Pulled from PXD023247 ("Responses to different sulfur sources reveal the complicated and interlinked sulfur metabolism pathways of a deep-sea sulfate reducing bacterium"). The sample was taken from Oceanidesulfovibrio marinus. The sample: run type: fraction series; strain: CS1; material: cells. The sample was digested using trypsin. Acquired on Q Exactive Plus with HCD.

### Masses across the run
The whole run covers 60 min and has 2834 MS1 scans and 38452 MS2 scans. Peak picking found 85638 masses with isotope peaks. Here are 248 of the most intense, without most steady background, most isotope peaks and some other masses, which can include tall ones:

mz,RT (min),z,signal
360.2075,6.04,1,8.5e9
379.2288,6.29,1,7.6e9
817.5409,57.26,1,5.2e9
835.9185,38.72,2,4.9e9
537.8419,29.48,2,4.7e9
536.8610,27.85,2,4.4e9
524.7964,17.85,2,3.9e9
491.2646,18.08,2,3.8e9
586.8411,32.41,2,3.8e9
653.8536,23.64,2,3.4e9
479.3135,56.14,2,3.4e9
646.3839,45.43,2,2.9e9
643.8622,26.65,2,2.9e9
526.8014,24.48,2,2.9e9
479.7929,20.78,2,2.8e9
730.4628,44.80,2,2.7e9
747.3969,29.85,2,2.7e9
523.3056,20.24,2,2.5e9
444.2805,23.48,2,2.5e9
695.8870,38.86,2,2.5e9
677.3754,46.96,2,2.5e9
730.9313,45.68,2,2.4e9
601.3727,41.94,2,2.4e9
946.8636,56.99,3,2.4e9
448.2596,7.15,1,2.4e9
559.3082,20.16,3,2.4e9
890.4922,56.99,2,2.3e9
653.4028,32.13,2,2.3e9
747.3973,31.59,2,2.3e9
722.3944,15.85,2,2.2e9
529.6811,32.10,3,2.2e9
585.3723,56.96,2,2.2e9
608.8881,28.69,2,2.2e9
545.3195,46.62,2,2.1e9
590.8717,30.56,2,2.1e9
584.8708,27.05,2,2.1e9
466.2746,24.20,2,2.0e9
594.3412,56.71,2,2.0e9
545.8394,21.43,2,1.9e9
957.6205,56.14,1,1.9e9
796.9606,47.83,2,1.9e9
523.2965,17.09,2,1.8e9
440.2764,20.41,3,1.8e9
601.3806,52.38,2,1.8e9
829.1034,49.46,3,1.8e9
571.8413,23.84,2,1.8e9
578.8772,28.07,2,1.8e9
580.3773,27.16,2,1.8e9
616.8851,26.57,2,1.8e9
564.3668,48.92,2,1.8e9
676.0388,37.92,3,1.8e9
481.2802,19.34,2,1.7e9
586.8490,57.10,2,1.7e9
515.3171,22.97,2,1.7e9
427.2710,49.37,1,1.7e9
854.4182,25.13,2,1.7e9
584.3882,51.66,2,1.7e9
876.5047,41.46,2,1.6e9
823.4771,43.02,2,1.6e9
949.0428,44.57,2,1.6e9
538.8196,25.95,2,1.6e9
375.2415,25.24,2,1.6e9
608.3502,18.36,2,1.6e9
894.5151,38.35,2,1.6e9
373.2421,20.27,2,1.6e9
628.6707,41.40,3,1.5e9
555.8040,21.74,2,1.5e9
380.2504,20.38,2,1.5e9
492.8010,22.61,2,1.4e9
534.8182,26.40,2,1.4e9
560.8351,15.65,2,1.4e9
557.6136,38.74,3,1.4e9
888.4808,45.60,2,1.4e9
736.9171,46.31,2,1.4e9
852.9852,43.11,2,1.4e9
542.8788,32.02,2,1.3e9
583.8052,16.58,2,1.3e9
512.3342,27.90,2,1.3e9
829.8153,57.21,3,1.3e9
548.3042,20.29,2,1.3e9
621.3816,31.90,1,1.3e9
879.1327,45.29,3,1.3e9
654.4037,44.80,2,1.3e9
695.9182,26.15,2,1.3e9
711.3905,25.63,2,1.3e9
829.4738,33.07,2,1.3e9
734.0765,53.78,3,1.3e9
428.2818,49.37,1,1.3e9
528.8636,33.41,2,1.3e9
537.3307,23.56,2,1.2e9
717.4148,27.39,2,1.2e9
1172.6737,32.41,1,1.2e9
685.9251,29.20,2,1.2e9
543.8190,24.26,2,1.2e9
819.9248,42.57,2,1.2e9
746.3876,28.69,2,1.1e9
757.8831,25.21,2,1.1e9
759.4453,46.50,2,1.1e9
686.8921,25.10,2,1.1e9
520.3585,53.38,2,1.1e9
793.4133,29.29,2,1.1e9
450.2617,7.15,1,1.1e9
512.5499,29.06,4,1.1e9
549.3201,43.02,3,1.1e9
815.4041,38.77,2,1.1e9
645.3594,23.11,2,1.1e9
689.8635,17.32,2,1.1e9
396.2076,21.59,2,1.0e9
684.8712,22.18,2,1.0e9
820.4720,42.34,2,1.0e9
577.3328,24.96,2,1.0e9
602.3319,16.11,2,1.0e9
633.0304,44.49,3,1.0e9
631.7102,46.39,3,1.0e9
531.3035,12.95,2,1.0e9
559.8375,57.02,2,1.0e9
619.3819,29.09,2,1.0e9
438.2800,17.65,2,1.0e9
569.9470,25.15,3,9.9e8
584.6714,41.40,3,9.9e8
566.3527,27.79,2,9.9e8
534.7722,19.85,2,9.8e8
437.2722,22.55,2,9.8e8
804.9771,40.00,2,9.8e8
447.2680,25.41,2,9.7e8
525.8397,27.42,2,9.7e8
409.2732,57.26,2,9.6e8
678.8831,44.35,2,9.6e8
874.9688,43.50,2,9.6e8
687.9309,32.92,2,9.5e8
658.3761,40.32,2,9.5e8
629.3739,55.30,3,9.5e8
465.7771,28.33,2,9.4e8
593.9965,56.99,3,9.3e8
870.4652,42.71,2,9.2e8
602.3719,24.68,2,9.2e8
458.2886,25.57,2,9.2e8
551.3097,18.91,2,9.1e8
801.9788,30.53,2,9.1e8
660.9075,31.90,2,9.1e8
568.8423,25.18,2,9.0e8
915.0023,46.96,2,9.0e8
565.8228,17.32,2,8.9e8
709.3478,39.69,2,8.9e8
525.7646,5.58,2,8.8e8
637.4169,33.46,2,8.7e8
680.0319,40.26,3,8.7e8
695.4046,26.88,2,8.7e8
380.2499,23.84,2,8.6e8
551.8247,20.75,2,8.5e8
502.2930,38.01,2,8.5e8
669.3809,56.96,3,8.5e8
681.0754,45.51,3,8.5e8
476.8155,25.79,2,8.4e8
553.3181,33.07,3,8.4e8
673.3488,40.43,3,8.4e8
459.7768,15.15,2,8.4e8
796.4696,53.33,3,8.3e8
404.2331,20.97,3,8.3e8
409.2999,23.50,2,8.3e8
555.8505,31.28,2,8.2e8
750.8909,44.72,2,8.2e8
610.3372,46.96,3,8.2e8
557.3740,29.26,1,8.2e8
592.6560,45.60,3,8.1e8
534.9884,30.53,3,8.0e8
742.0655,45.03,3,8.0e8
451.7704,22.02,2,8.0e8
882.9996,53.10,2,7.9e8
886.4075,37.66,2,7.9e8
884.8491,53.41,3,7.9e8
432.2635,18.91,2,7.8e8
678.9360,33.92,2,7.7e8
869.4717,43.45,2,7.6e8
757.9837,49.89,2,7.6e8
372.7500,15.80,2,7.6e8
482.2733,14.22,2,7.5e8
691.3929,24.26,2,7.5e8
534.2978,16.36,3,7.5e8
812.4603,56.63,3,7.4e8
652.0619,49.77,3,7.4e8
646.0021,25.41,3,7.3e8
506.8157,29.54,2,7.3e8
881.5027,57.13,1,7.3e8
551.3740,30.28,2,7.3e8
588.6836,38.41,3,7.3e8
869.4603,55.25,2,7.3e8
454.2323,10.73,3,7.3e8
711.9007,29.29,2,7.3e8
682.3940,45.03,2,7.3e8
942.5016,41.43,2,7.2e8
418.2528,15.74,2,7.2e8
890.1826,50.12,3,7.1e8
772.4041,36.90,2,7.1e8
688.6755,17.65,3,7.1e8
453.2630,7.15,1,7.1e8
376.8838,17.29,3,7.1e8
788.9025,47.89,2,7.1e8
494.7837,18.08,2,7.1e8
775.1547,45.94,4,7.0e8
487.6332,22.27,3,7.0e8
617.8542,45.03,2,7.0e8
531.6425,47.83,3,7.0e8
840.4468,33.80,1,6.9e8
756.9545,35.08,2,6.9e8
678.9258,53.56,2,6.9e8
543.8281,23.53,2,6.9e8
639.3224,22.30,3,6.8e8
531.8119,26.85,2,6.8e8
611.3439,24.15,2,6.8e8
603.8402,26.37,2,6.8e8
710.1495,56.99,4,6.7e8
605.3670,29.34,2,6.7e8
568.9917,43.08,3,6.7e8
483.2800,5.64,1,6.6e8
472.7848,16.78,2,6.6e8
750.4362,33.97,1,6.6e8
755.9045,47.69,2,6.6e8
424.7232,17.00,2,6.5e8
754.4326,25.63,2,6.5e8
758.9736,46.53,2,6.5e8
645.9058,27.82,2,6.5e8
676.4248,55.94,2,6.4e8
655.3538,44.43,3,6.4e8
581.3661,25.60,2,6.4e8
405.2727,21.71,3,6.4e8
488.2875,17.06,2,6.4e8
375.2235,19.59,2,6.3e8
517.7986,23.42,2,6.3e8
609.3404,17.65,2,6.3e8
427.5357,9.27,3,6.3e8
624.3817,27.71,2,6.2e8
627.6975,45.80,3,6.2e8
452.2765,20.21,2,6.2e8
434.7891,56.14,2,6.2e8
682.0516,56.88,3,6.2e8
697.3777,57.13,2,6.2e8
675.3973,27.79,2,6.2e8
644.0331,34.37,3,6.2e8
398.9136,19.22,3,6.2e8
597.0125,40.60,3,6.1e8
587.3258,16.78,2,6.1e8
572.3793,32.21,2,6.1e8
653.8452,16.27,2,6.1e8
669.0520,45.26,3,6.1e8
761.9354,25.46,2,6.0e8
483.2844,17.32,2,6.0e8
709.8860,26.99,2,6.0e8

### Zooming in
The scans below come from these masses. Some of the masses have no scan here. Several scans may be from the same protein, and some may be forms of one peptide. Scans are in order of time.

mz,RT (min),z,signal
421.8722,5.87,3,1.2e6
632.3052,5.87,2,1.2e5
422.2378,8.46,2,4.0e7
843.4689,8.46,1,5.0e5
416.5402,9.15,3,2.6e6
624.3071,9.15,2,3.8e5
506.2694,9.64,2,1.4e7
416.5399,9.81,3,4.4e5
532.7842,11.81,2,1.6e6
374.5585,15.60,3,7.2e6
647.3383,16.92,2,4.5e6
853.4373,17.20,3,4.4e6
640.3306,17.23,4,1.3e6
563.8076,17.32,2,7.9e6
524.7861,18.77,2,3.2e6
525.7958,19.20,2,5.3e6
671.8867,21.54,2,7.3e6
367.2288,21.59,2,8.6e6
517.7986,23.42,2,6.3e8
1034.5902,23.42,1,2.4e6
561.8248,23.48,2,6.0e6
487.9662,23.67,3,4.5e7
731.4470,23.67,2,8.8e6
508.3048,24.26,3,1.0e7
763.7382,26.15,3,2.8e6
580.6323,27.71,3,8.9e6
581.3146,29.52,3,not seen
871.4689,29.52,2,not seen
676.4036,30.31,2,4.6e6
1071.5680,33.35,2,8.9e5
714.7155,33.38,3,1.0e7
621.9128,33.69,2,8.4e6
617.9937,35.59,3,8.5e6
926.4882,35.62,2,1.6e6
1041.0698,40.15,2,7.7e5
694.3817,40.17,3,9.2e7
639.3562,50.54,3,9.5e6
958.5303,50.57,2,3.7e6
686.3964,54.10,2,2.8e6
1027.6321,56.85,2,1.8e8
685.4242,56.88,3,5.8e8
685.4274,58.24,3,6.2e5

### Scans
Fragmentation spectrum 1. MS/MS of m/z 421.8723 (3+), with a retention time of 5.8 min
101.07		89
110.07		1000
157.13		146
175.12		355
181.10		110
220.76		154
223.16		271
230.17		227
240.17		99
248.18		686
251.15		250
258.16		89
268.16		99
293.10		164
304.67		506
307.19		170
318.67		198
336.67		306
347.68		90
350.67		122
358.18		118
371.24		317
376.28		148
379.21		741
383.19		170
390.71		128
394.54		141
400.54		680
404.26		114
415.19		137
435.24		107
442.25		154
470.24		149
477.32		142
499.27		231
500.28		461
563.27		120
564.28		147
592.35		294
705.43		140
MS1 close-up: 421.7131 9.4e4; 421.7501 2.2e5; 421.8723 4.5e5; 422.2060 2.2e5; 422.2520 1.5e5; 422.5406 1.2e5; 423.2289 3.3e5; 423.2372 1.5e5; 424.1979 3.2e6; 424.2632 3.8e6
Call: [+229.1629]-M[+15.9949]EGHEIM[+15.9949]R
Assignment confidence: very high, 99%
Also possible: none
Protein: Serine/threonine-protein phosphatase (DQK91_09485, A0A6P1ZGJ1)
Labelled peaks:
110.07 → imm H
175.12 → y1
230.17 → intact tag
258.16 → y2-CH4SO
350.67 → b4²⁺
371.24 → y3-CH4SO
400.54 → precursor-CH4SO³⁺
415.19 → b5²⁺
435.24 → y3
442.25 → b2-CH4SO
499.27 → b3-CH4SO
500.28 → y4-CH4SO
563.27 → b3
564.28 → y4

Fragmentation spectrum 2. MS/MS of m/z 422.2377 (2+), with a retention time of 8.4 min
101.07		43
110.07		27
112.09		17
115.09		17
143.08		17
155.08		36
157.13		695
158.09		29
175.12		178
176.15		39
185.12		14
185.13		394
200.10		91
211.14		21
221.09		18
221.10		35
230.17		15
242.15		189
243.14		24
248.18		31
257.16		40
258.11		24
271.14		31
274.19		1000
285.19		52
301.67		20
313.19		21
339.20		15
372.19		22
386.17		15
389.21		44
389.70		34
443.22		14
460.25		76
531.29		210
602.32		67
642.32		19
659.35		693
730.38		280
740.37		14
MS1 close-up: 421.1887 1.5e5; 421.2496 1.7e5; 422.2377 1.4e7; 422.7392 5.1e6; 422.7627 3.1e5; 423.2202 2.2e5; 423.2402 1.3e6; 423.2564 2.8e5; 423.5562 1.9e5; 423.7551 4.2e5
Call: LAGAAADVR
Assignment confidence: very high, 99%
Also possible: none
Protein: UPF0597 protein E8L03_07345 (E8L03_07345, A0ABX6NGA8)
Labelled peaks:
112.09 → imm R-NH3
115.09 → AA-CO internal
143.08 → AA internal
157.13 → a2
158.09 → y1-NH3
175.12 → y1
185.13 → b2
200.10 → AGA internal
242.15 → b3
257.16 → y2-NH3
258.11 → AAD internal
271.14 → AGAA internal
274.19 → y2
285.19 → a4
301.67 → y6²⁺
313.19 → b4
372.19 → y3-NH3
389.21 → y3
443.22 → y4-NH3
460.25 → y4
531.29 → y5
602.32 → y6
642.32 → y7-NH3
659.35 → y7
730.38 → y8

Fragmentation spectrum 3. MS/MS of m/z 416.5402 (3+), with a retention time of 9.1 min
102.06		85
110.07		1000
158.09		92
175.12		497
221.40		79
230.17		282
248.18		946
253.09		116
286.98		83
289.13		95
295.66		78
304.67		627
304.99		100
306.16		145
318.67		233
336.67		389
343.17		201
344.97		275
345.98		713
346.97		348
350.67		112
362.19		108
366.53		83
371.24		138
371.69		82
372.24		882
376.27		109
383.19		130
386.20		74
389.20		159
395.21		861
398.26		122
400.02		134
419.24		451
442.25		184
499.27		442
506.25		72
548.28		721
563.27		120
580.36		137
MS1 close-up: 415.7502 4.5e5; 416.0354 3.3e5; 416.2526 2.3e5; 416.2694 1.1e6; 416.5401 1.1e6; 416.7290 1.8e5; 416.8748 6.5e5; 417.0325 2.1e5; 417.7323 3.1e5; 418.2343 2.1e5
Compared with scan 1, the neutral mass is about 16.00 Da lighter. Recurring here: scan 1's b3, b4²⁺ and y1. Shifted by that mass: scan 1's y3 to 419.24, y4 to 548.28.
Call: [+229.1629]-M[+15.9949]EGHEIMR
Assignment confidence: very high, 99%
Also possible: none
Protein: Serine/threonine-protein phosphatase (DQK91_09485, A0A6P1ZGJ1)
Labelled peaks:
102.06 → imm E
110.07 → imm H
158.09 → y1-NH3
175.12 → y1
230.17 → intact tag
289.13 → y2-NH3
306.16 → y2
343.17 → y5²⁺
350.67 → b4²⁺
371.69 → y6²⁺
395.21 → precursor-CH4SO³⁺
419.24 → y3
442.25 → b2-CH4SO
499.27 → b3-CH4SO
506.25 → b2
548.28 → y4
563.27 → b3

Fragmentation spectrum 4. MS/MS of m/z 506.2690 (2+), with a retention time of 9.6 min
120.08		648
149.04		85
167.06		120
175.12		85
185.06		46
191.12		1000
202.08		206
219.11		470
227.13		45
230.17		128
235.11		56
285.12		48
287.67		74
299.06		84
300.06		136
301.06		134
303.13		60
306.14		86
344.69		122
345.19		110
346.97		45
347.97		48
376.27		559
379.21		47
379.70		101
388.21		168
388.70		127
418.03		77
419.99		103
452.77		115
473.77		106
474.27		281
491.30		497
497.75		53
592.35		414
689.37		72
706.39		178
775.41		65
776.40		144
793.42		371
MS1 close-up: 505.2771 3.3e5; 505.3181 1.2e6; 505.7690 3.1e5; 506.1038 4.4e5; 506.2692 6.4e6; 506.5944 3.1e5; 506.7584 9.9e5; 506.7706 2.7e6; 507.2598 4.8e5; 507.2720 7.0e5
Call: AFSNTDK[+229.1629]
Assignment confidence: very high, 98%
Also possible: none
Protein: UPF0597 protein E8L03_07345 (E8L03_07345, A0ABX6NGA8)
Labelled peaks:
120.08 → imm F
191.12 → a2
202.08 → SN internal
219.11 → b2
230.17 → intact tag
235.11 → FS internal
285.12 → SNT-H2O internal
303.13 → SNT internal
306.14 → b3
344.69 → y4-H2O²⁺
345.19 → y4-NH3²⁺
376.27 → y1
388.21 → y5-H2O²⁺
388.70 → y5-NH3²⁺
491.30 → y2
497.75 → precursor-NH3²⁺
592.35 → y3
689.37 → y4-NH3
706.39 → y4
775.41 → y5-H2O
776.40 → y5-NH3
793.42 → y5

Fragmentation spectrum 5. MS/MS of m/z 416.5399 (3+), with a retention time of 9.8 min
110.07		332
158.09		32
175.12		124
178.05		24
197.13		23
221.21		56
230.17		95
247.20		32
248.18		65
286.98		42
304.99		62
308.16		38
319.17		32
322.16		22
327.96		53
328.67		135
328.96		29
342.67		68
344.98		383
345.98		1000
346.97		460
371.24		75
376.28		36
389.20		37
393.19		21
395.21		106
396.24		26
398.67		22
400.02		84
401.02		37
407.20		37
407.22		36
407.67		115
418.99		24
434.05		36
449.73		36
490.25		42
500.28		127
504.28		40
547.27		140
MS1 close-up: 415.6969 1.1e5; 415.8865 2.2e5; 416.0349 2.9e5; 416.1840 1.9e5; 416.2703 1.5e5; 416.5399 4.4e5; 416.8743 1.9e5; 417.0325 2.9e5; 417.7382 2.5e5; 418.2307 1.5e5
Compared with scan 1, this peptide measures about 16.00 Da lighter. The peaks in common include scan 1's y1. Moved by the same mass, divided by the ion's charge: scan 1's b3 to 547.27, b4²⁺ to 342.67, b5²⁺ to 407.20.
Call: [+229.1629]-MEGHEIM[+15.9949]R
Assignment confidence: very high, 99%
Also possible: none
Protein: Serine/threonine-protein phosphatase (DQK91_09485, A0A6P1ZGJ1)
Labelled peaks:
110.07 → imm H
158.09 → y1-NH3
175.12 → y1
230.17 → intact tag
322.16 → y2
342.67 → b4²⁺
371.24 → y3-CH4SO
395.21 → precursor-CH4SO³⁺
407.20 → b5²⁺
490.25 → b2
500.28 → y4-CH4SO
547.27 → b3

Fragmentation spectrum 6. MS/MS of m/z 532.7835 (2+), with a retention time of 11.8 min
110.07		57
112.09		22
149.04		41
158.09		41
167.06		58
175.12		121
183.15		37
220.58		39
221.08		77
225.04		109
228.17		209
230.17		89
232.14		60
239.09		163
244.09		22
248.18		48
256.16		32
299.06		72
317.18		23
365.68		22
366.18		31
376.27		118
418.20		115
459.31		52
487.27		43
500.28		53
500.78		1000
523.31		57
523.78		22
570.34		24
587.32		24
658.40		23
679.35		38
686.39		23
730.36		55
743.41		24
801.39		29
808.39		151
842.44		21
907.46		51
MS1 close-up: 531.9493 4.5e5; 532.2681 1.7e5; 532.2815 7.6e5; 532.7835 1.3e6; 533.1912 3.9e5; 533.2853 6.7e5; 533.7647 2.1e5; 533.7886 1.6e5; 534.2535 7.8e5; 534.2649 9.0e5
Call: [+229.1629]-EEVVGM[+15.9949]R
Assignment confidence: high, 90%
Also possible: none
Protein: histidine kinase (E8L03_17180, A0ABX6NIT4)
Labelled peaks:
112.09 → imm R-NH3
158.09 → y1-NH3
175.12 → y1
230.17 → intact tag
500.78 → precursor-CH4SO²⁺
523.78 → precursor-H2O²⁺
587.32 → b3
686.39 → b4
743.41 → b5

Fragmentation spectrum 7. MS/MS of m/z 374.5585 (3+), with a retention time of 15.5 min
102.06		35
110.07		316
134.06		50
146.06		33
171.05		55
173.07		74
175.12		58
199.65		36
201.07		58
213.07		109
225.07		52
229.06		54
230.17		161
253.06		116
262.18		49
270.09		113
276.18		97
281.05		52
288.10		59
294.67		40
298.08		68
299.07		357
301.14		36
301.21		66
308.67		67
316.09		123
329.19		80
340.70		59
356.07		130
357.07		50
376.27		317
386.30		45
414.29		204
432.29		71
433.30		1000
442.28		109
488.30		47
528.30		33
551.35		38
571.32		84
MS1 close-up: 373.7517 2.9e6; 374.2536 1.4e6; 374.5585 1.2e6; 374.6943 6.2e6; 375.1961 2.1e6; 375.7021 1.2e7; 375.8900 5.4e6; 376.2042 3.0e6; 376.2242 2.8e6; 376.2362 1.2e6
Call: [+229.1629]-AIHELGPR
Assignment confidence: very high, 99%
Also possible: none
Protein: Sigma-54-dependent Fis family transcriptional regulator (DQK91_18050, A0A6P1ZEE8)
Labelled peaks:
102.06 → imm E
110.07 → imm H
175.12 → y1
230.17 → intact tag
276.18 → b3²⁺
301.21 → b1
329.19 → y3
340.70 → b4²⁺
386.30 → a2
414.29 → b2
442.28 → y4
551.35 → b3
571.32 → y5

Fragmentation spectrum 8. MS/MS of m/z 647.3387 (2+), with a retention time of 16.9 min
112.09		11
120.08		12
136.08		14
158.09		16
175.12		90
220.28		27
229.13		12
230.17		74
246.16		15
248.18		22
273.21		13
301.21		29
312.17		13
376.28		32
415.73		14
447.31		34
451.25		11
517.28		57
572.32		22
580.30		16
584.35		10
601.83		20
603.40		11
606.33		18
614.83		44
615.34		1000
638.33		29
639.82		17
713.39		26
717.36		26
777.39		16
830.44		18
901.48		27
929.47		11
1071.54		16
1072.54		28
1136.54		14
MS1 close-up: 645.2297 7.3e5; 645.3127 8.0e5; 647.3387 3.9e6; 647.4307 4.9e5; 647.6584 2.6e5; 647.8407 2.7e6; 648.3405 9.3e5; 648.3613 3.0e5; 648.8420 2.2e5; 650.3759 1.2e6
Call: [+229.1629]-ATDEALAM[+15.9949]AR
Assignment confidence: very high, 99%
Also possible: none
Protein: PDZ domain-containing protein (DQK91_19630, A0A6P1ZAZ1)
Labelled peaks:
112.09 → imm R-NH3
158.09 → y1-NH3
175.12 → y1
229.13 → y2-NH3
230.17 → intact tag
246.16 → y2
273.21 → a1
301.21 → b1
517.28 → b3
584.35 → y6-CH4SO
615.34 → precursor-CH4SO²⁺
638.33 → precursor-H2O²⁺
713.39 → y7-CH4SO
717.36 → b5
777.39 → y7
830.44 → b6
901.48 → b7
929.47 → y9-CH4SO

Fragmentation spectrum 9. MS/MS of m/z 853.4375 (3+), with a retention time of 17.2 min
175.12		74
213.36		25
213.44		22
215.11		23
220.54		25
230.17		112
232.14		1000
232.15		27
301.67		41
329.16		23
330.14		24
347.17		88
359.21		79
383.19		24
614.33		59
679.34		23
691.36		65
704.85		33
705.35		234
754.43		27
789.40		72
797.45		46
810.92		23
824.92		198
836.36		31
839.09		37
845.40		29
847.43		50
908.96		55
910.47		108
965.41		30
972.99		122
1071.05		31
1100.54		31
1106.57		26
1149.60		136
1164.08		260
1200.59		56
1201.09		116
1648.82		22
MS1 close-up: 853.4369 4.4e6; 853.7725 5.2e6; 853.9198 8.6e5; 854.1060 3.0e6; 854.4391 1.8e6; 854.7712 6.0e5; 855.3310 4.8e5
Call: [+229.1629]-ESC[+57.0215]TEESK[+229.1629]PAAPAQPVAN[+0.9840]GR
Assignment confidence: very high, 99%
Also possible: none
Protein: histidine kinase (E8L03_00315, A0ABX6NB41)
Labelled peaks:
175.12 → y1
215.11 → y2-NH3
230.17 → intact tag
232.14 → y2
329.16 → y3-H2O
330.14 → y3-NH3
347.17 → y3
359.21 → b1
383.19 → PVAN[+0.9840] internal
614.33 → y6
705.35 → b8²⁺
789.40 → b10²⁺
797.45 → y14²⁺
824.92 → b11²⁺
836.36 → b5
847.43 → precursor-H2O³⁺
908.96 → b13²⁺
910.47 → y9
965.41 → b6
972.99 → b14²⁺
1071.05 → b16²⁺
1100.54 → y19²⁺
1106.57 → b17²⁺
1149.60 → y12
1164.08 → b18²⁺
1648.82 → b11

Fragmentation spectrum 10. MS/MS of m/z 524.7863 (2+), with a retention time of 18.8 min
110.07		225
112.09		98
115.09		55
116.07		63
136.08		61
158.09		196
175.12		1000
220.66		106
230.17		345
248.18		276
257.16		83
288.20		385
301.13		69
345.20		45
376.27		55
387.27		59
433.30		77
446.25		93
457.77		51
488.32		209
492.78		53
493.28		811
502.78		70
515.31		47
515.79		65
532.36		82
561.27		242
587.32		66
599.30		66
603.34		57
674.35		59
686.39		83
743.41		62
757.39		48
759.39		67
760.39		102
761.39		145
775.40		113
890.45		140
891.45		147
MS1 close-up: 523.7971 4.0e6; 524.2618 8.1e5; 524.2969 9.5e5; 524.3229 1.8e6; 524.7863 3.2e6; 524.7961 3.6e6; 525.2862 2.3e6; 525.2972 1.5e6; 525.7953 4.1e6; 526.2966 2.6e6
Relative to scan 6, this peptide measures about 15.99 Da lighter. Shared peaks include that scan's b3, b4, b5 and y1.
Call: [+229.1629]-EEVVGMR
Assignment confidence: very high, 98%
Also possible: none
Protein: histidine kinase (E8L03_17180, A0ABX6NIT4)
Labelled peaks:
112.09 → imm R-NH3
158.09 → y1-NH3
175.12 → y1
230.17 → intact tag
515.79 → precursor-H2O²⁺
587.32 → b3
686.39 → b4
743.41 → b5
Probably mixed in: [+229.1629]-TDDLTVR [z=2] - b2 446.25, y4 488.32, b3 561.27, y5 603.34, b4 674.35, b5 775.40

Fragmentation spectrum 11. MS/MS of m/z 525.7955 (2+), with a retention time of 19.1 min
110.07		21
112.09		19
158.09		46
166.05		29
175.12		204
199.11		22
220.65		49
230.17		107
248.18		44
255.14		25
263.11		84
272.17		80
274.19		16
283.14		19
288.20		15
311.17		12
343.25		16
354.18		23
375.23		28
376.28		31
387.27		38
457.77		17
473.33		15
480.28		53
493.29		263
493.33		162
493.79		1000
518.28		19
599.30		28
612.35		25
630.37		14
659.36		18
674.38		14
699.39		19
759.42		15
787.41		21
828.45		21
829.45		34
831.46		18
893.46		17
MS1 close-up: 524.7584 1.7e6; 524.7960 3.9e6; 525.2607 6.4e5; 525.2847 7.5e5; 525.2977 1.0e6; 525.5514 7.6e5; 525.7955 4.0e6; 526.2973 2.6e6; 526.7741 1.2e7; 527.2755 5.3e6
Call: [+229.1629]-M[+15.9949]AVESIR
Assignment confidence: high, 90%
Also possible: none
Protein: ATP synthase subunit b (atpF, A0A6P1ZK30)
Labelled peaks:
112.09 → imm R-NH3
158.09 → y1-NH3
175.12 → y1
230.17 → intact tag
288.20 → y2
375.23 → y3
493.79 → precursor-CH4SO²⁺
612.35 → b4-CH4SO
674.38 → y6
699.39 → b5-CH4SO

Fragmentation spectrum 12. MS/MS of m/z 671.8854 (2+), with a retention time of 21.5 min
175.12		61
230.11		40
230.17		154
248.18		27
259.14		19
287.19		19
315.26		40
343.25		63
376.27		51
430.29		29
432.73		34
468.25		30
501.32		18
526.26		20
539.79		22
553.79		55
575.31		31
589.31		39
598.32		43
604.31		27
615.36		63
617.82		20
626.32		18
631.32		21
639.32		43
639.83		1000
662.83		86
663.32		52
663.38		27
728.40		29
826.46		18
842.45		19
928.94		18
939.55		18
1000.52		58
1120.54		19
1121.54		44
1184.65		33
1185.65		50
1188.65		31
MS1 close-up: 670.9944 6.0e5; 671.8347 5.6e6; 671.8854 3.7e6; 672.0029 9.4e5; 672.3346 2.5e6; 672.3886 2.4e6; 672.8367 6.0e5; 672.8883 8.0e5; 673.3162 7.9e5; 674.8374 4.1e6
Call: [+229.1629]-LSANPNLQTR
Assignment confidence: very high, 99%
Also possible: none
Protein: histidine kinase (E8L03_17180, A0ABX6NIT4)
Labelled peaks:
175.12 → y1
230.17 → intact tag
259.14 → y2-NH3
315.26 → a1
343.25 → b1
430.29 → b2
501.32 → b3
615.36 → b4
663.38 → precursor-NH3²⁺
728.40 → y6
826.46 → b6
842.45 → y7
939.55 → b7
1000.52 → y9

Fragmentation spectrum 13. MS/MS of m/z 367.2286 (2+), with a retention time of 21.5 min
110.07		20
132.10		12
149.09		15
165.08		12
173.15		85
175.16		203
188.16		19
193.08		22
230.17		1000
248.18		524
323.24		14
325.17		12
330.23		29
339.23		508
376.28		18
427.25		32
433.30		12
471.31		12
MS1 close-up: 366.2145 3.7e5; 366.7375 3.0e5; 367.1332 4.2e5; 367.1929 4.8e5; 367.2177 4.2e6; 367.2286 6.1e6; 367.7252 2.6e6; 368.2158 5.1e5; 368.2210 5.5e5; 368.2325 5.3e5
Call: unassigned

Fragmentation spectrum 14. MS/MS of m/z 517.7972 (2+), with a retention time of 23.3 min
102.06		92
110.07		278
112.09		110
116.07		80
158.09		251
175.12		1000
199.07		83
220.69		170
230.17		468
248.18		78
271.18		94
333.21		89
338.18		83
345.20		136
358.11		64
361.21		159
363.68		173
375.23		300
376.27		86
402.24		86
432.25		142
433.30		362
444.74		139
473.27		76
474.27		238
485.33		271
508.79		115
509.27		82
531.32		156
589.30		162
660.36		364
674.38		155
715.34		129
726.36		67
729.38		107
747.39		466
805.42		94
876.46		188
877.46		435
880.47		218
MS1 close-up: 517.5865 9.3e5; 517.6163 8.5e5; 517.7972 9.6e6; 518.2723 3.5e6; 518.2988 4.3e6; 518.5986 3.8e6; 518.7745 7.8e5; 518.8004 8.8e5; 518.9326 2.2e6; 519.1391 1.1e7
Relative to scan 11, this peptide measures about 16.00 Da lighter. Shared peaks include that scan's y1, y3 and y6.
Call: [+229.1629]-MAVESIR
Assignment confidence: very high, 99%
Also possible: none
Protein: ATP synthase subunit b (atpF, A0A6P1ZK30)
Labelled peaks:
102.06 → imm E
112.09 → imm R-NH3
158.09 → y1-NH3
175.12 → y1
230.17 → intact tag
271.18 → y2-NH3
333.21 → a1
361.21 → b1
375.23 → y3
432.25 → b2
508.79 → precursor-H2O²⁺
531.32 → b3
660.36 → b4
674.38 → y6
729.38 → b5-H2O
747.39 → b5

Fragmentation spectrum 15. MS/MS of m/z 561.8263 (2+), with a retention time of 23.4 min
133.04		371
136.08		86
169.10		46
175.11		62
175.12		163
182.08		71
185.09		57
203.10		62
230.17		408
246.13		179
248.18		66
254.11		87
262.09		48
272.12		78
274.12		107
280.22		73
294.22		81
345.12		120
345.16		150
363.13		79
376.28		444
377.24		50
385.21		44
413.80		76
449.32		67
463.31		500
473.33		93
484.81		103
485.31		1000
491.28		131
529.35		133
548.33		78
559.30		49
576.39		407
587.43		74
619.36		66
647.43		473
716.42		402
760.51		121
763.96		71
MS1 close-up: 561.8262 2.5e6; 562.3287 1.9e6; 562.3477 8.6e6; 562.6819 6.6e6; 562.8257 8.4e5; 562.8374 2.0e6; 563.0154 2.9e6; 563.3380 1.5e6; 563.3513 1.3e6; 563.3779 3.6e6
Call: TTC[+57.0215]LALSK[+229.1629]
Assignment confidence: very high, 99%
Also possible: none
Protein: UPF0597 protein E8L03_07345 (E8L03_07345, A0ABX6NGA8)
Labelled peaks:
133.04 → imm C(cam)
175.11 → a2
185.09 → b2-H2O
203.10 → b2
230.17 → intact tag
345.12 → b3-H2O
345.16 → C[+57.0215]LA internal
363.13 → b3
376.28 → y1
463.31 → y2
576.39 → y3
647.43 → y4
760.51 → y5

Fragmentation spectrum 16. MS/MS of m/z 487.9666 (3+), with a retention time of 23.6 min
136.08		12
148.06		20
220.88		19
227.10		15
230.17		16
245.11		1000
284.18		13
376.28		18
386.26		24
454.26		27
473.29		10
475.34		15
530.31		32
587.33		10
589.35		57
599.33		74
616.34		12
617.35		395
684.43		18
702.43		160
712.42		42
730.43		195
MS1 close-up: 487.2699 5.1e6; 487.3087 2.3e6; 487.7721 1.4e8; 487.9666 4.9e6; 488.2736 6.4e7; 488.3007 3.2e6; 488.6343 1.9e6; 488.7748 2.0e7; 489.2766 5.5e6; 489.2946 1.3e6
Call: [+229.1629]-SHLVTGYVK[+229.1629]
Assignment confidence: low, 60%
Also possible: none
Protein: UPF0597 protein E8L03_07345 (E8L03_07345, A0ABX6NGA8), if the peptide is right
Labelled peaks:
136.08 → imm Y
230.17 → intact tag
284.18 → b3²⁺
376.28 → y1
454.26 → b2
475.34 → y2

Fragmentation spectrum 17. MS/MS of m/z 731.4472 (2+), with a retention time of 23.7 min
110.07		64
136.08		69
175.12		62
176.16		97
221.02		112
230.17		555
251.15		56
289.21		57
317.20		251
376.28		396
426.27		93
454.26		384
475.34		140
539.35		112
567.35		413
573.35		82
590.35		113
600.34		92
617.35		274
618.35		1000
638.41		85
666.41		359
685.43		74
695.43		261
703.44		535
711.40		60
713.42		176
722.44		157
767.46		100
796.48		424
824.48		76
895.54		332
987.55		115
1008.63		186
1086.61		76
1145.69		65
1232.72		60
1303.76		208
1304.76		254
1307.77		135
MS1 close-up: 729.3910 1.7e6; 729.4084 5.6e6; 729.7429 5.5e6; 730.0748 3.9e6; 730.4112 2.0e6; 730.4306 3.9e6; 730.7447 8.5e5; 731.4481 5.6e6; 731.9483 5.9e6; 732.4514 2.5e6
Call: [+229.1629]-SHLVTGYVK[+229.1629]
Assignment confidence: very high, 99%
Also possible: none
Protein: UPF0597 protein E8L03_07345 (E8L03_07345, A0ABX6NGA8)
Labelled peaks:
110.07 → imm H
136.08 → imm Y
230.17 → intact tag
251.15 → HL internal
289.21 → a1
317.20 → b1
376.28 → y1
426.27 → a2
454.26 → b2
475.34 → y2
539.35 → a3
567.35 → b3
573.35 → y8²⁺
638.41 → y3
666.41 → b4
695.43 → y4
722.44 → precursor-H2O²⁺
767.46 → b5
796.48 → y5
824.48 → b6
895.54 → y6
987.55 → b7
1008.63 → y7
1086.61 → b8
1145.69 → y8

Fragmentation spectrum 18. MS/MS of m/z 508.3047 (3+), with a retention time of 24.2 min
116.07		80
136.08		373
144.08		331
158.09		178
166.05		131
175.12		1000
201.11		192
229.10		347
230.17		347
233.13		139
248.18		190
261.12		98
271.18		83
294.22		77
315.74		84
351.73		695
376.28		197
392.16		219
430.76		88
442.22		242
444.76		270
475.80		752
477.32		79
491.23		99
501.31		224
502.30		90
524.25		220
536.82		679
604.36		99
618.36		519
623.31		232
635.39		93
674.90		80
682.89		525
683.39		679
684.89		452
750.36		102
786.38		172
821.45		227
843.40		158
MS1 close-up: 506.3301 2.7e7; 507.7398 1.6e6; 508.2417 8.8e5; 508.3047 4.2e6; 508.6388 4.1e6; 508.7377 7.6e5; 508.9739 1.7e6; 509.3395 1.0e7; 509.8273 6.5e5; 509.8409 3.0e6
Call: [+229.1629]-K[+229.1629]DGEIAYIR
Assignment confidence: very high, 99%
Also possible: none
Protein: histidine kinase (E8L03_00315, A0ABX6NB41)
Labelled peaks:
136.08 → imm Y
158.09 → y1-NH3
175.12 → y1
230.17 → intact tag
271.18 → y2-NH3
294.22 → b1²⁺
351.73 → b2²⁺
444.76 → b4²⁺
501.31 → b5²⁺
502.30 → precursor-H2O³⁺
536.82 → b6²⁺
618.36 → b7²⁺
635.39 → y5
674.90 → b8²⁺
821.45 → y7

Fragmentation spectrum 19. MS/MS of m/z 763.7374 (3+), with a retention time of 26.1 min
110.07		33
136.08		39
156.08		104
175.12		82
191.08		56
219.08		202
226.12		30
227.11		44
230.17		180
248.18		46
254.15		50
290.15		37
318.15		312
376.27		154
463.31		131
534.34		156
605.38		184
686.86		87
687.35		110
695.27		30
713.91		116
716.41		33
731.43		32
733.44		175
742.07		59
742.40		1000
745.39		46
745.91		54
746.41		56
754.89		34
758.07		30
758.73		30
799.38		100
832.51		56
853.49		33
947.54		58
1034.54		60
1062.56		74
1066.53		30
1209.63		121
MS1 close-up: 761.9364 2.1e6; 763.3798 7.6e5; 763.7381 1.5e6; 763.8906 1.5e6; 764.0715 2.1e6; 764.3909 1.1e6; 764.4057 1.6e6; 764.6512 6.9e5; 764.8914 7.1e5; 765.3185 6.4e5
Call: [+229.1629]-GAYYDSEK[+229.1629]PSM[+15.9949]GLAVAR
Assignment confidence: low, 60%
Also possible: none
Protein: Homoserine O-acetyltransferase (metXA, A0ABX6NGB7), if the peptide is right
Labelled peaks:
136.08 → imm Y
175.12 → y1
230.17 → intact tag
686.86 → b8²⁺
713.91 → y12-CH4SO²⁺
742.40 → precursor-CH4SO³⁺
745.91 → y12²⁺
746.41 → y12²⁺ iso1
758.07 → precursor-NH3³⁺
799.38 → b5
853.49 → y9-CH4SO

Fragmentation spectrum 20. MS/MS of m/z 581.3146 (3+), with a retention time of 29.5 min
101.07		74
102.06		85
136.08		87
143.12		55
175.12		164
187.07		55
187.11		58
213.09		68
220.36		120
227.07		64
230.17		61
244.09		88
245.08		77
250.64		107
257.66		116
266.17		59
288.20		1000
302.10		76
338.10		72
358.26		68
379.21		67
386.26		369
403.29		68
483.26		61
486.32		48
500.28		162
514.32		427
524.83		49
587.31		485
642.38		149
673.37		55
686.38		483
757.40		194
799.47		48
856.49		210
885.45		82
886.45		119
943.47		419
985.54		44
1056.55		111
Call: [+229.1629]-GVQQDEGLVSPDIR
Assignment confidence: very high, 99%
Also possible: none
Protein: UPF0597 protein E8L03_07345 (E8L03_07345, A0ABX6NGA8)
Labelled peaks:
101.07 → imm Q
102.06 → imm E
175.12 → y1
187.07 → EG internal
187.11 → VS internal
213.09 → PD internal
227.07 → DE-H2O internal
230.17 → intact tag
244.09 → QD internal
245.08 → DE internal
250.64 → y4²⁺
288.20 → y2
302.10 → DEG internal
358.26 → a2
386.26 → b2
483.26 → y4-NH3
486.32 → a3
500.28 → y4
514.32 → b3
587.31 → y5
642.38 → b4
686.38 → y6
757.40 → b5
799.47 → y7
856.49 → y8
886.45 → b6
943.47 → b7
985.54 → y9
1056.55 → b8

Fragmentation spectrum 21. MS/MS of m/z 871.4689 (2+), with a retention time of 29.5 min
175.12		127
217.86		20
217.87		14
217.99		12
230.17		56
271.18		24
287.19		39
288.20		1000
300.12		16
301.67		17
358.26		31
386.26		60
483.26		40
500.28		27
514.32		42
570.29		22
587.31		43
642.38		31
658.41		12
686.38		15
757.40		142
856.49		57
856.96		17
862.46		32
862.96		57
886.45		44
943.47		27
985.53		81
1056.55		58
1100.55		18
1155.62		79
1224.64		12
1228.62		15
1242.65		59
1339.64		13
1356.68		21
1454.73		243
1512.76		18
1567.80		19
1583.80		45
Same neutral mass as scan 20, at another charge and at about the same time. The peaks in common include that scan's b8, y1, y2, y4, y5, y6, y8 and y9.
Call: [+229.1629]-GVQQDEGLVSPDIR
Assignment confidence: very high, 99%
Also possible: none
Protein: UPF0597 protein E8L03_07345 (E8L03_07345, A0ABX6NGA8)
Labelled peaks:
175.12 → y1
230.17 → intact tag
271.18 → y2-NH3
287.19 → b1
288.20 → y2
300.12 → SPD internal
358.26 → a2
386.26 → b2
483.26 → y4-NH3
500.28 → y4
514.32 → b3
570.29 → y5-NH3
587.31 → y5
642.38 → b4
686.38 → y6
757.40 → b5
856.49 → y8
862.46 → precursor-H2O²⁺
862.96 → precursor-NH3²⁺
886.45 → b6
943.47 → b7
985.53 → y9
1056.55 → b8
1100.55 → y10
1155.62 → b9
1224.64 → b10-H2O
1228.62 → y11
1242.65 → b10
1339.64 → y12-NH3
1356.68 → y12
1454.73 → b12

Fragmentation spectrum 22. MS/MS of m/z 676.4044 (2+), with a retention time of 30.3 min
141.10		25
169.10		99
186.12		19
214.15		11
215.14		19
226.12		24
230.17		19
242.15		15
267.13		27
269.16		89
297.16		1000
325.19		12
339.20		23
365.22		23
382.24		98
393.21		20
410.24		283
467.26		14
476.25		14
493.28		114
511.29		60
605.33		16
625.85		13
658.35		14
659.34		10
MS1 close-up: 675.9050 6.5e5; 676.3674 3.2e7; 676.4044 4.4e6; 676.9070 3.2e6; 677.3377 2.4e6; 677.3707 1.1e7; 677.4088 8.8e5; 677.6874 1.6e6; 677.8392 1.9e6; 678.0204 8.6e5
Call: [+229.1629]-TTC[+57.0215]LALSK[+229.1629]
Assignment confidence: low, 60%
Also possible: none
Protein: UPF0597 protein E8L03_07345 (E8L03_07345, A0ABX6NGA8), if the peptide is right
Labelled peaks:
230.17 → intact tag

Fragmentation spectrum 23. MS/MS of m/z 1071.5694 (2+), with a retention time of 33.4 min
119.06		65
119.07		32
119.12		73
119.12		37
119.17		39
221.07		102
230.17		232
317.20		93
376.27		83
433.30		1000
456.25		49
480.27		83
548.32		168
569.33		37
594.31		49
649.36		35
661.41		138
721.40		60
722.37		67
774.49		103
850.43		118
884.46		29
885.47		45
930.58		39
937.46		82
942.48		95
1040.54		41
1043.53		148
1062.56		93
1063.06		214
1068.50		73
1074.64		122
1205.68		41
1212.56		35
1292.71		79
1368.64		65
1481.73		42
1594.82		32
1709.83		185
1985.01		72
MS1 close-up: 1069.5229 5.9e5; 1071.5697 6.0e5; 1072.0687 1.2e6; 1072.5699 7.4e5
Call: [+229.1629]-SYNQQSMGSGVIIDGK[+229.1629]
Assignment confidence: very high, 99%
Also possible: none
Protein: PDZ domain-containing protein (DQK91_19630, A0A6P1ZAZ1)
Labelled peaks:
230.17 → intact tag
317.20 → b1
376.27 → y1
433.30 → y2
480.27 → b2
548.32 → y3
594.31 → b3
661.41 → y4
722.37 → b4
774.49 → y5
850.43 → b5
930.58 → y7
937.46 → b6
1062.56 → precursor-H2O²⁺
1063.06 → precursor-NH3²⁺
1068.50 → b7
1074.64 → y9
1205.68 → y10
1212.56 → b9
1292.71 → y11
1368.64 → b11
1481.73 → b12
1594.82 → b13
1709.83 → b14

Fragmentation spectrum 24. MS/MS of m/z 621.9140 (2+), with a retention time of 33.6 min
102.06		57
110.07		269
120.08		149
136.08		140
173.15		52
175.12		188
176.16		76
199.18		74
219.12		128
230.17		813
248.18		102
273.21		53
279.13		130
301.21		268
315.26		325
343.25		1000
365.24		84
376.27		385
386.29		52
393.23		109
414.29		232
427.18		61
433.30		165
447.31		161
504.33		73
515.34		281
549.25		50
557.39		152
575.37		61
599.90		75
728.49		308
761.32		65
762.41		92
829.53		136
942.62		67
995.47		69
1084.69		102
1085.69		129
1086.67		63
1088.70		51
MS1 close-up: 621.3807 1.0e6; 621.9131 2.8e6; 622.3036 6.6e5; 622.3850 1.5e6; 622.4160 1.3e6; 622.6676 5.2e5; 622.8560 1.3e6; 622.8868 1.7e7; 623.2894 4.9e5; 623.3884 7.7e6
Call: [+229.1629]-AITPALAK[+229.1629]
Assignment confidence: very high, 99%
Also possible: none
Protein: histidine kinase (E8L03_17180, A0ABX6NIT4)
Labelled peaks:
230.17 → intact tag
273.21 → a1
301.21 → b1
376.27 → y1
386.29 → a2
414.29 → b2
447.31 → y2
515.34 → b3
728.49 → y5
829.53 → y6
942.62 → y7

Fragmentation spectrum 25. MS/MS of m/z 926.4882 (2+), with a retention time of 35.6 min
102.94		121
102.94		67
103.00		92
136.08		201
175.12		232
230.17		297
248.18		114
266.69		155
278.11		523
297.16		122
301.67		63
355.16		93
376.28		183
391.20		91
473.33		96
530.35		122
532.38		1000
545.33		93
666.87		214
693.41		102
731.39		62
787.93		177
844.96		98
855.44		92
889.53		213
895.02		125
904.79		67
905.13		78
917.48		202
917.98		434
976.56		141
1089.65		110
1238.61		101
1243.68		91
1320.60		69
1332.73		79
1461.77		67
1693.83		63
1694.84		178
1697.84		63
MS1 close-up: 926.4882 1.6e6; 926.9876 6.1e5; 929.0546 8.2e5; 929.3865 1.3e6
Call: YNIENELSELDK[+229.1629]R
Assignment confidence: very high, 99%
Also possible: none
Protein: ATP synthase subunit b (atpF, A0A6P1ZK30)
Labelled peaks:
136.08 → imm Y
175.12 → y1
230.17 → intact tag
278.11 → b2
391.20 → b3
532.38 → y2
545.33 → y7²⁺
666.87 → y9²⁺
731.39 → y10²⁺
787.93 → y11²⁺
844.96 → y12²⁺
889.53 → y5
917.48 → precursor-H2O²⁺
917.98 → precursor-NH3²⁺
976.56 → y6
1089.65 → y7
1320.60 → b11
1332.73 → y9
1461.77 → y10

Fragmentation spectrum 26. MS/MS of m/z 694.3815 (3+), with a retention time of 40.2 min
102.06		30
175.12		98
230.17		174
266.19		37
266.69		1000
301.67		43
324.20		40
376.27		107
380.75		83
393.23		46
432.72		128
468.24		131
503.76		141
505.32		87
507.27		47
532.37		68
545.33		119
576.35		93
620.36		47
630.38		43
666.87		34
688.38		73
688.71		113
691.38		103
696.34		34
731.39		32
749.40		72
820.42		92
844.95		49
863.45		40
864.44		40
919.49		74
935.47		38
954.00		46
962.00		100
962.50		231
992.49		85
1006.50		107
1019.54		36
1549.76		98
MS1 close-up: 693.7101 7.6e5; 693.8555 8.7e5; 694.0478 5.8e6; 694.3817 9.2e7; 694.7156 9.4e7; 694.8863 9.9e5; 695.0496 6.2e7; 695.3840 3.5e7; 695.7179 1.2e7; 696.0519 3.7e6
Relative to scan 25, the neutral mass is about 229.16 Da heavier. Shared peaks include that scan's y1, y2, y7²⁺, y9²⁺, y10²⁺ and y12²⁺. Moved by the same mass: that scan's b2 to 507.27, b3 to 620.36, b11 to 1549.76.
Call: [+229.1629]-YNIENELSELDK[+229.1629]R
Assignment confidence: very high, 99%
Also possible: none
Protein: ATP synthase subunit b (atpF, A0A6P1ZK30)
Labelled peaks:
102.06 → imm E
175.12 → y1
230.17 → intact tag
266.69 → y2²⁺
324.20 → y3²⁺
380.75 → y4²⁺
393.23 → b1
507.27 → b2
532.37 → y2
545.33 → y7²⁺
620.36 → b3
630.38 → y3-NH3
666.87 → y9²⁺
688.38 → precursor-H2O³⁺
688.71 → precursor-NH3³⁺
731.39 → y10²⁺
749.40 → b4
844.95 → y12²⁺
863.45 → b5
992.49 → b6
1549.76 → b11

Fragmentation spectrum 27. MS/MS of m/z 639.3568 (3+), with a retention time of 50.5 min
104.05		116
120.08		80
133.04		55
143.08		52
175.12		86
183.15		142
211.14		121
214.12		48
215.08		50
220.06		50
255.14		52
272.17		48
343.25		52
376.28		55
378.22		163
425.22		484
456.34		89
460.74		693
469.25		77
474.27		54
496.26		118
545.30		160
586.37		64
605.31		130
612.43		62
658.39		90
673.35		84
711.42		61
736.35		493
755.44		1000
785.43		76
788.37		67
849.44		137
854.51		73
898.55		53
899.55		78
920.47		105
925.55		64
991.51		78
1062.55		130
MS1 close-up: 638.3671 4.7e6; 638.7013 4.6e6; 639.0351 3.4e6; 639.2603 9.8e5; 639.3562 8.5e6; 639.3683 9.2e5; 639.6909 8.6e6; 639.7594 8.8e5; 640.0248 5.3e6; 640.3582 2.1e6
Call: [+229.1629]-YPDMIAAAVPLATTPR
Assignment confidence: very high, 99%
Also possible: none
Protein: Homoserine O-acetyltransferase (metXA, A0ABX6NGB7)
Labelled peaks:
104.05 → imm M
143.08 → AA internal
175.12 → y1
183.15 → PL-CO internal
211.14 → PL internal
214.12 → AAA internal
255.14 → y2-NH3
272.17 → y2
378.22 → y7²⁺
474.27 → y4
545.30 → y5
605.31 → b3
658.39 → y6
736.35 → b4
755.44 → y7
849.44 → b5
854.51 → y8
920.47 → b6
925.55 → y9
991.51 → b7
1062.55 → b8

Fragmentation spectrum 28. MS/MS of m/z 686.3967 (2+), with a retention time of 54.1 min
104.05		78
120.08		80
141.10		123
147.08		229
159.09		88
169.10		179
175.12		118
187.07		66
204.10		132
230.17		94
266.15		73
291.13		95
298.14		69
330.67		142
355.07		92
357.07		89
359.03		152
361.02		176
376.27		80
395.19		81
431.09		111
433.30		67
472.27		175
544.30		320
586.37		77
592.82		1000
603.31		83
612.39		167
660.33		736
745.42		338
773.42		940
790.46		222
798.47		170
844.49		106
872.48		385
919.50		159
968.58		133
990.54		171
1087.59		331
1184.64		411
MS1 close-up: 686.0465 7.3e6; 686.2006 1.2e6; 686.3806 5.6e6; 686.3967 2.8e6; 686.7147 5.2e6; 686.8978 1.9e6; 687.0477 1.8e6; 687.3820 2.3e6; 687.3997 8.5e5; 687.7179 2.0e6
Call: [+229.1629]-VSPVWLGLSGQ
Assignment confidence: high, 90%
Also possible: none
Protein: PDZ domain-containing protein (DQK91_19630, A0A6P1ZAZ1)
Labelled peaks:
147.08 → y1
159.09 → imm W
187.07 → y2-NH3
204.10 → y2
230.17 → intact tag
291.13 → y3
612.39 → b4
798.47 → b5
968.58 → b7

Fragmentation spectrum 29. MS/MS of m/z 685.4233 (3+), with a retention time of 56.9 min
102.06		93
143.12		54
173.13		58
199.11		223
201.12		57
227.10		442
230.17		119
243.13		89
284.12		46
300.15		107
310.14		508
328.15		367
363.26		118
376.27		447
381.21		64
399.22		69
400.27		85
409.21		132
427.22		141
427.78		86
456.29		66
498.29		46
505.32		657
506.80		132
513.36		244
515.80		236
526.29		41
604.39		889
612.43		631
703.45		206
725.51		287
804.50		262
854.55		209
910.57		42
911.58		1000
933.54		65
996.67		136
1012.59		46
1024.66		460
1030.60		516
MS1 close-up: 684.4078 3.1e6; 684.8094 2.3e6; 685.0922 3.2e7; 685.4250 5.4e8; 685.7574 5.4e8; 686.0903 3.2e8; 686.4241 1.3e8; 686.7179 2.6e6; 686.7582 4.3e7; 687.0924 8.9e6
Call: [+229.1629]-GLLVLEGIPETVVEK[+229.1629]
Assignment confidence: very high, 99%
Also possible: none
Protein: UPF0597 protein E8L03_07345 (E8L03_07345, A0ABX6NGA8)
Labelled peaks:
102.06 → imm E
173.13 → TV-CO internal
199.11 → PE-CO internal
201.12 → TV internal
227.10 → PE internal
230.17 → intact tag
243.13 → LE internal
300.15 → LEG internal
310.14 → PET-H2O internal
328.15 → PET internal
376.27 → y1
399.22 → VLEG internal
400.27 → b2
427.22 → PETV internal
505.32 → y2
506.80 → y7-H2O²⁺
513.36 → b3
515.80 → y7²⁺
526.29 → PETVV internal
604.39 → y3
612.43 → b4
703.45 → y4
725.51 → b5
804.50 → y5
854.55 → b6
911.58 → b7
933.54 → y6
996.67 → a8
1012.59 → y7-H2O
1024.66 → b8
1030.60 → y7

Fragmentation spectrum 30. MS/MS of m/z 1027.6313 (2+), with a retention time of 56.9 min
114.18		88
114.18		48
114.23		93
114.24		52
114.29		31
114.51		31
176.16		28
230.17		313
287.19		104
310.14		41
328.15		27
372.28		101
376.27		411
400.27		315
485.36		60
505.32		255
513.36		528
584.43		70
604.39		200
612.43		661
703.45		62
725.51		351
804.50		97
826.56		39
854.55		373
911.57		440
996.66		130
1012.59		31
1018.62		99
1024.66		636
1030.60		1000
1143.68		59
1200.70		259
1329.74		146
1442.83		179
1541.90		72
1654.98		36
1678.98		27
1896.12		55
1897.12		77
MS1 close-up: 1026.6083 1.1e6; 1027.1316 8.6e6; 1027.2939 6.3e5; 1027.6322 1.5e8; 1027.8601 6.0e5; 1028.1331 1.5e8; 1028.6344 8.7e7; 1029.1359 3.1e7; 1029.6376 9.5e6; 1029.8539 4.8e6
Same neutral mass as scan 29, at another charge and at about the same time. Shared peaks include that scan's b7, b8, y1, y2, y3, y4, y5 and y7.
Call: [+229.1629]-GLLVLEGIPETVVEK[+229.1629]
Assignment confidence: very high, 99%
Also possible: none
Protein: UPF0597 protein E8L03_07345 (E8L03_07345, A0ABX6NGA8)
Labelled peaks:
230.17 → intact tag
287.19 → b1
310.14 → PET-H2O internal
328.15 → PET internal
372.28 → a2
376.27 → y1
400.27 → b2
485.36 → a3
505.32 → y2
513.36 → b3
584.43 → a4
604.39 → y3
612.43 → b4
703.45 → y4
725.51 → b5
804.50 → y5
826.56 → a6
854.55 → b6
911.57 → b7
996.66 → a8
1012.59 → y7-H2O
1018.62 → precursor-H2O²⁺
1024.66 → b8
1030.60 → y7
1143.68 → y8
1200.70 → y9
1329.74 → y10
1442.83 → y11
1541.90 → y12
1654.98 → y13
1678.98 → b14

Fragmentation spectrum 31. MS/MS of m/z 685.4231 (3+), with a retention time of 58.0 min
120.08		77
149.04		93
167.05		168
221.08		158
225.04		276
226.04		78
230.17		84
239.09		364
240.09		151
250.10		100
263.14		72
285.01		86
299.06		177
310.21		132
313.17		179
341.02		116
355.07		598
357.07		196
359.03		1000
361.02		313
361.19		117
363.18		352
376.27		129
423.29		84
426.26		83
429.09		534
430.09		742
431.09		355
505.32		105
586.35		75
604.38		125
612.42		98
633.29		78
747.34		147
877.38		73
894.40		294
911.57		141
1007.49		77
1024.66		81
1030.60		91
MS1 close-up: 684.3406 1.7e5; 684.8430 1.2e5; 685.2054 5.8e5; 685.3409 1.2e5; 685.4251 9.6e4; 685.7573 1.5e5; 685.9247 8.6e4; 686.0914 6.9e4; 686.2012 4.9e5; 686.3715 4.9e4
Same neutral mass as scan 30, in a different charge state. Shared peaks include scan 30's b4, b7, b8, y1, y2, y3 and y7.
Call: [+229.1629]-GLLVLEGIPETVVEK[+229.1629]
Assignment confidence: high, 90%
Also possible: none
Protein: UPF0597 protein E8L03_07345 (E8L03_07345, A0ABX6NGA8)
Labelled peaks:
230.17 → intact tag
376.27 → y1
505.32 → y2
604.38 → y3
612.42 → b4
911.57 → b7
1024.66 → b8
1030.60 → y7

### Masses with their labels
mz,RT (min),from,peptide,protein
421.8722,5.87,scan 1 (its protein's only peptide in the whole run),[+229.1629]-M[+15.9949]EGHEIM[+15.9949]R,Serine/threonine-protein phosphatase (A0A6P1ZGJ1) (rests on one peptide)
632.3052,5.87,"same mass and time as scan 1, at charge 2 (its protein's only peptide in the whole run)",[+229.1629]-M[+15.9949]EGHEIM[+15.9949]R,Serine/threonine-protein phosphatase (A0A6P1ZGJ1) (rests on one peptide)
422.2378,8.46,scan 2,LAGAAADVR,UPF0597 protein E8L03_07345 (A0ABX6NGA8)
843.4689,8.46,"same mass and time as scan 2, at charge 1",LAGAAADVR,UPF0597 protein E8L03_07345 (A0ABX6NGA8)
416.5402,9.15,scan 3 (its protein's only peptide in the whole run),[+229.1629]-M[+15.9949]EGHEIMR,Serine/threonine-protein phosphatase (A0A6P1ZGJ1) (rests on one peptide)
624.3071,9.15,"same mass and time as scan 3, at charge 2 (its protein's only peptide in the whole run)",[+229.1629]-M[+15.9949]EGHEIMR,Serine/threonine-protein phosphatase (A0A6P1ZGJ1) (rests on one peptide)
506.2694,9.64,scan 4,AFSNTDK[+229.1629],UPF0597 protein E8L03_07345 (A0ABX6NGA8)
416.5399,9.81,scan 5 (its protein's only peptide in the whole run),[+229.1629]-MEGHEIM[+15.9949]R,Serine/threonine-protein phosphatase (A0A6P1ZGJ1) (rests on one peptide)
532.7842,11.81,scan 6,[+229.1629]-EEVVGM[+15.9949]R,histidine kinase (A0ABX6NIT4)
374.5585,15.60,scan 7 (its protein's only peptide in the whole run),[+229.1629]-AIHELGPR,Sigma-54-dependent Fis family transcriptional regulator (A0A6P1ZEE8) (rests on one peptide)
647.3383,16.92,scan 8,[+229.1629]-ATDEALAM[+15.9949]AR,PDZ domain-containing protein (A0A6P1ZAZ1)
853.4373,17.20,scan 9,[+229.1629]-ESC[+57.0215]TEESK[+229.1629]PAAPAQPVAN[+0.9840]GR,histidine kinase (A0ABX6NB41)
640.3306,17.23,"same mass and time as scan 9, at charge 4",[+229.1629]-ESC[+57.0215]TEESK[+229.1629]PAAPAQPVAN[+0.9840]GR,histidine kinase (A0ABX6NB41)
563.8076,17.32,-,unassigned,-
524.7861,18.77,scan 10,[+229.1629]-EEVVGMR,histidine kinase (A0ABX6NIT4)
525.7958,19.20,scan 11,[+229.1629]-M[+15.9949]AVESIR,atpF
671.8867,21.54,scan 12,[+229.1629]-LSANPNLQTR,histidine kinase (A0ABX6NIT4)
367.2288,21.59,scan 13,unassigned,-
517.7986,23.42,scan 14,[+229.1629]-MAVESIR,atpF
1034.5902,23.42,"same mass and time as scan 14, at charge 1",[+229.1629]-MAVESIR,atpF
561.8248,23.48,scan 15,TTC[+57.0215]LALSK[+229.1629],UPF0597 protein E8L03_07345 (A0ABX6NGA8)
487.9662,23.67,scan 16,[+229.1629]-SHLVTGYVK[+229.1629] (uncertain),"UPF0597 protein E8L03_07345 (A0ABX6NGA8), if the peptide is right"
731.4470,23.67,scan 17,[+229.1629]-SHLVTGYVK[+229.1629],UPF0597 protein E8L03_07345 (A0ABX6NGA8)
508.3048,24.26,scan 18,[+229.1629]-K[+229.1629]DGEIAYIR,histidine kinase (A0ABX6NB41)
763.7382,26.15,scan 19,[+229.1629]-GAYYDSEK[+229.1629]PSM[+15.9949]GLAVAR (uncertain),"metXA, if the peptide is right"
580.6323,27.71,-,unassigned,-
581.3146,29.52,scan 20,[+229.1629]-GVQQDEGLVSPDIR,UPF0597 protein E8L03_07345 (A0ABX6NGA8)
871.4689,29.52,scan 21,[+229.1629]-GVQQDEGLVSPDIR,UPF0597 protein E8L03_07345 (A0ABX6NGA8)
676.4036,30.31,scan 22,[+229.1629]-TTC[+57.0215]LALSK[+229.1629] (uncertain),"UPF0597 protein E8L03_07345 (A0ABX6NGA8), if the peptide is right"
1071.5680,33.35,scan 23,[+229.1629]-SYNQQSMGSGVIIDGK[+229.1629],PDZ domain-containing protein (A0A6P1ZAZ1)
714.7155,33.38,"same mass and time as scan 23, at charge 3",[+229.1629]-SYNQQSMGSGVIIDGK[+229.1629],PDZ domain-containing protein (A0A6P1ZAZ1)
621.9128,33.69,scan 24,[+229.1629]-AITPALAK[+229.1629],histidine kinase (A0ABX6NIT4)
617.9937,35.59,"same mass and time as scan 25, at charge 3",YNIENELSELDK[+229.1629]R,atpF
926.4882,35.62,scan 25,YNIENELSELDK[+229.1629]R,atpF
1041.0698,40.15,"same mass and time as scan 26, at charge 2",[+229.1629]-YNIENELSELDK[+229.1629]R,atpF
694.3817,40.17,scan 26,[+229.1629]-YNIENELSELDK[+229.1629]R,atpF
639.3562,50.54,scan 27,[+229.1629]-YPDMIAAAVPLATTPR,metXA
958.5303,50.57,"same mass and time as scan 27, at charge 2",[+229.1629]-YPDMIAAAVPLATTPR,metXA
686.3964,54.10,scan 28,[+229.1629]-VSPVWLGLSGQ,PDZ domain-containing protein (A0A6P1ZAZ1)
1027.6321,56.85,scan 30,[+229.1629]-GLLVLEGIPETVVEK[+229.1629],UPF0597 protein E8L03_07345 (A0ABX6NGA8)
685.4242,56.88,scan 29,[+229.1629]-GLLVLEGIPETVVEK[+229.1629],UPF0597 protein E8L03_07345 (A0ABX6NGA8)
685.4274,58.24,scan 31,[+229.1629]-GLLVLEGIPETVVEK[+229.1629],UPF0597 protein E8L03_07345 (A0ABX6NGA8)

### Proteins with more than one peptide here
- Scans 2, 4, 15, 17, 20, 21, 29, 30 and 31: 6 peptides of UPF0597 protein E8L03_07345 (E8L03_07345, A0ABX6NGA8). These scans cover residues 83-97, 239-247, 293-301, 382-403 and 408-414 of its 426 residues. Scans 16 and 22 may belong here too.
- Scans 6, 10, 12 and 24: 3 peptides of histidine kinase (E8L03_17180, A0ABX6NIT4). These scans cover residues 312-321, 402-408 and 735-742 of its 886 residues.
- Scans 8, 23 and 28: 3 peptides of PDZ domain-containing protein (DQK91_19630, A0A6P1ZAZ1). These scans cover residues 94-109, 271-281 and 369-378 of its 459 residues.
- Scans 9 and 18: 2 peptides of histidine kinase (E8L03_00315, A0ABX6NB41). These scans cover residues 138-146 and 550-569 of its 697 residues.
- Scans 11, 14, 25 and 26: 2 peptides of ATP synthase subunit b (atpF, A0A6P1ZK30). These scans cover residues 74-86 and 151-157 of its 195 residues.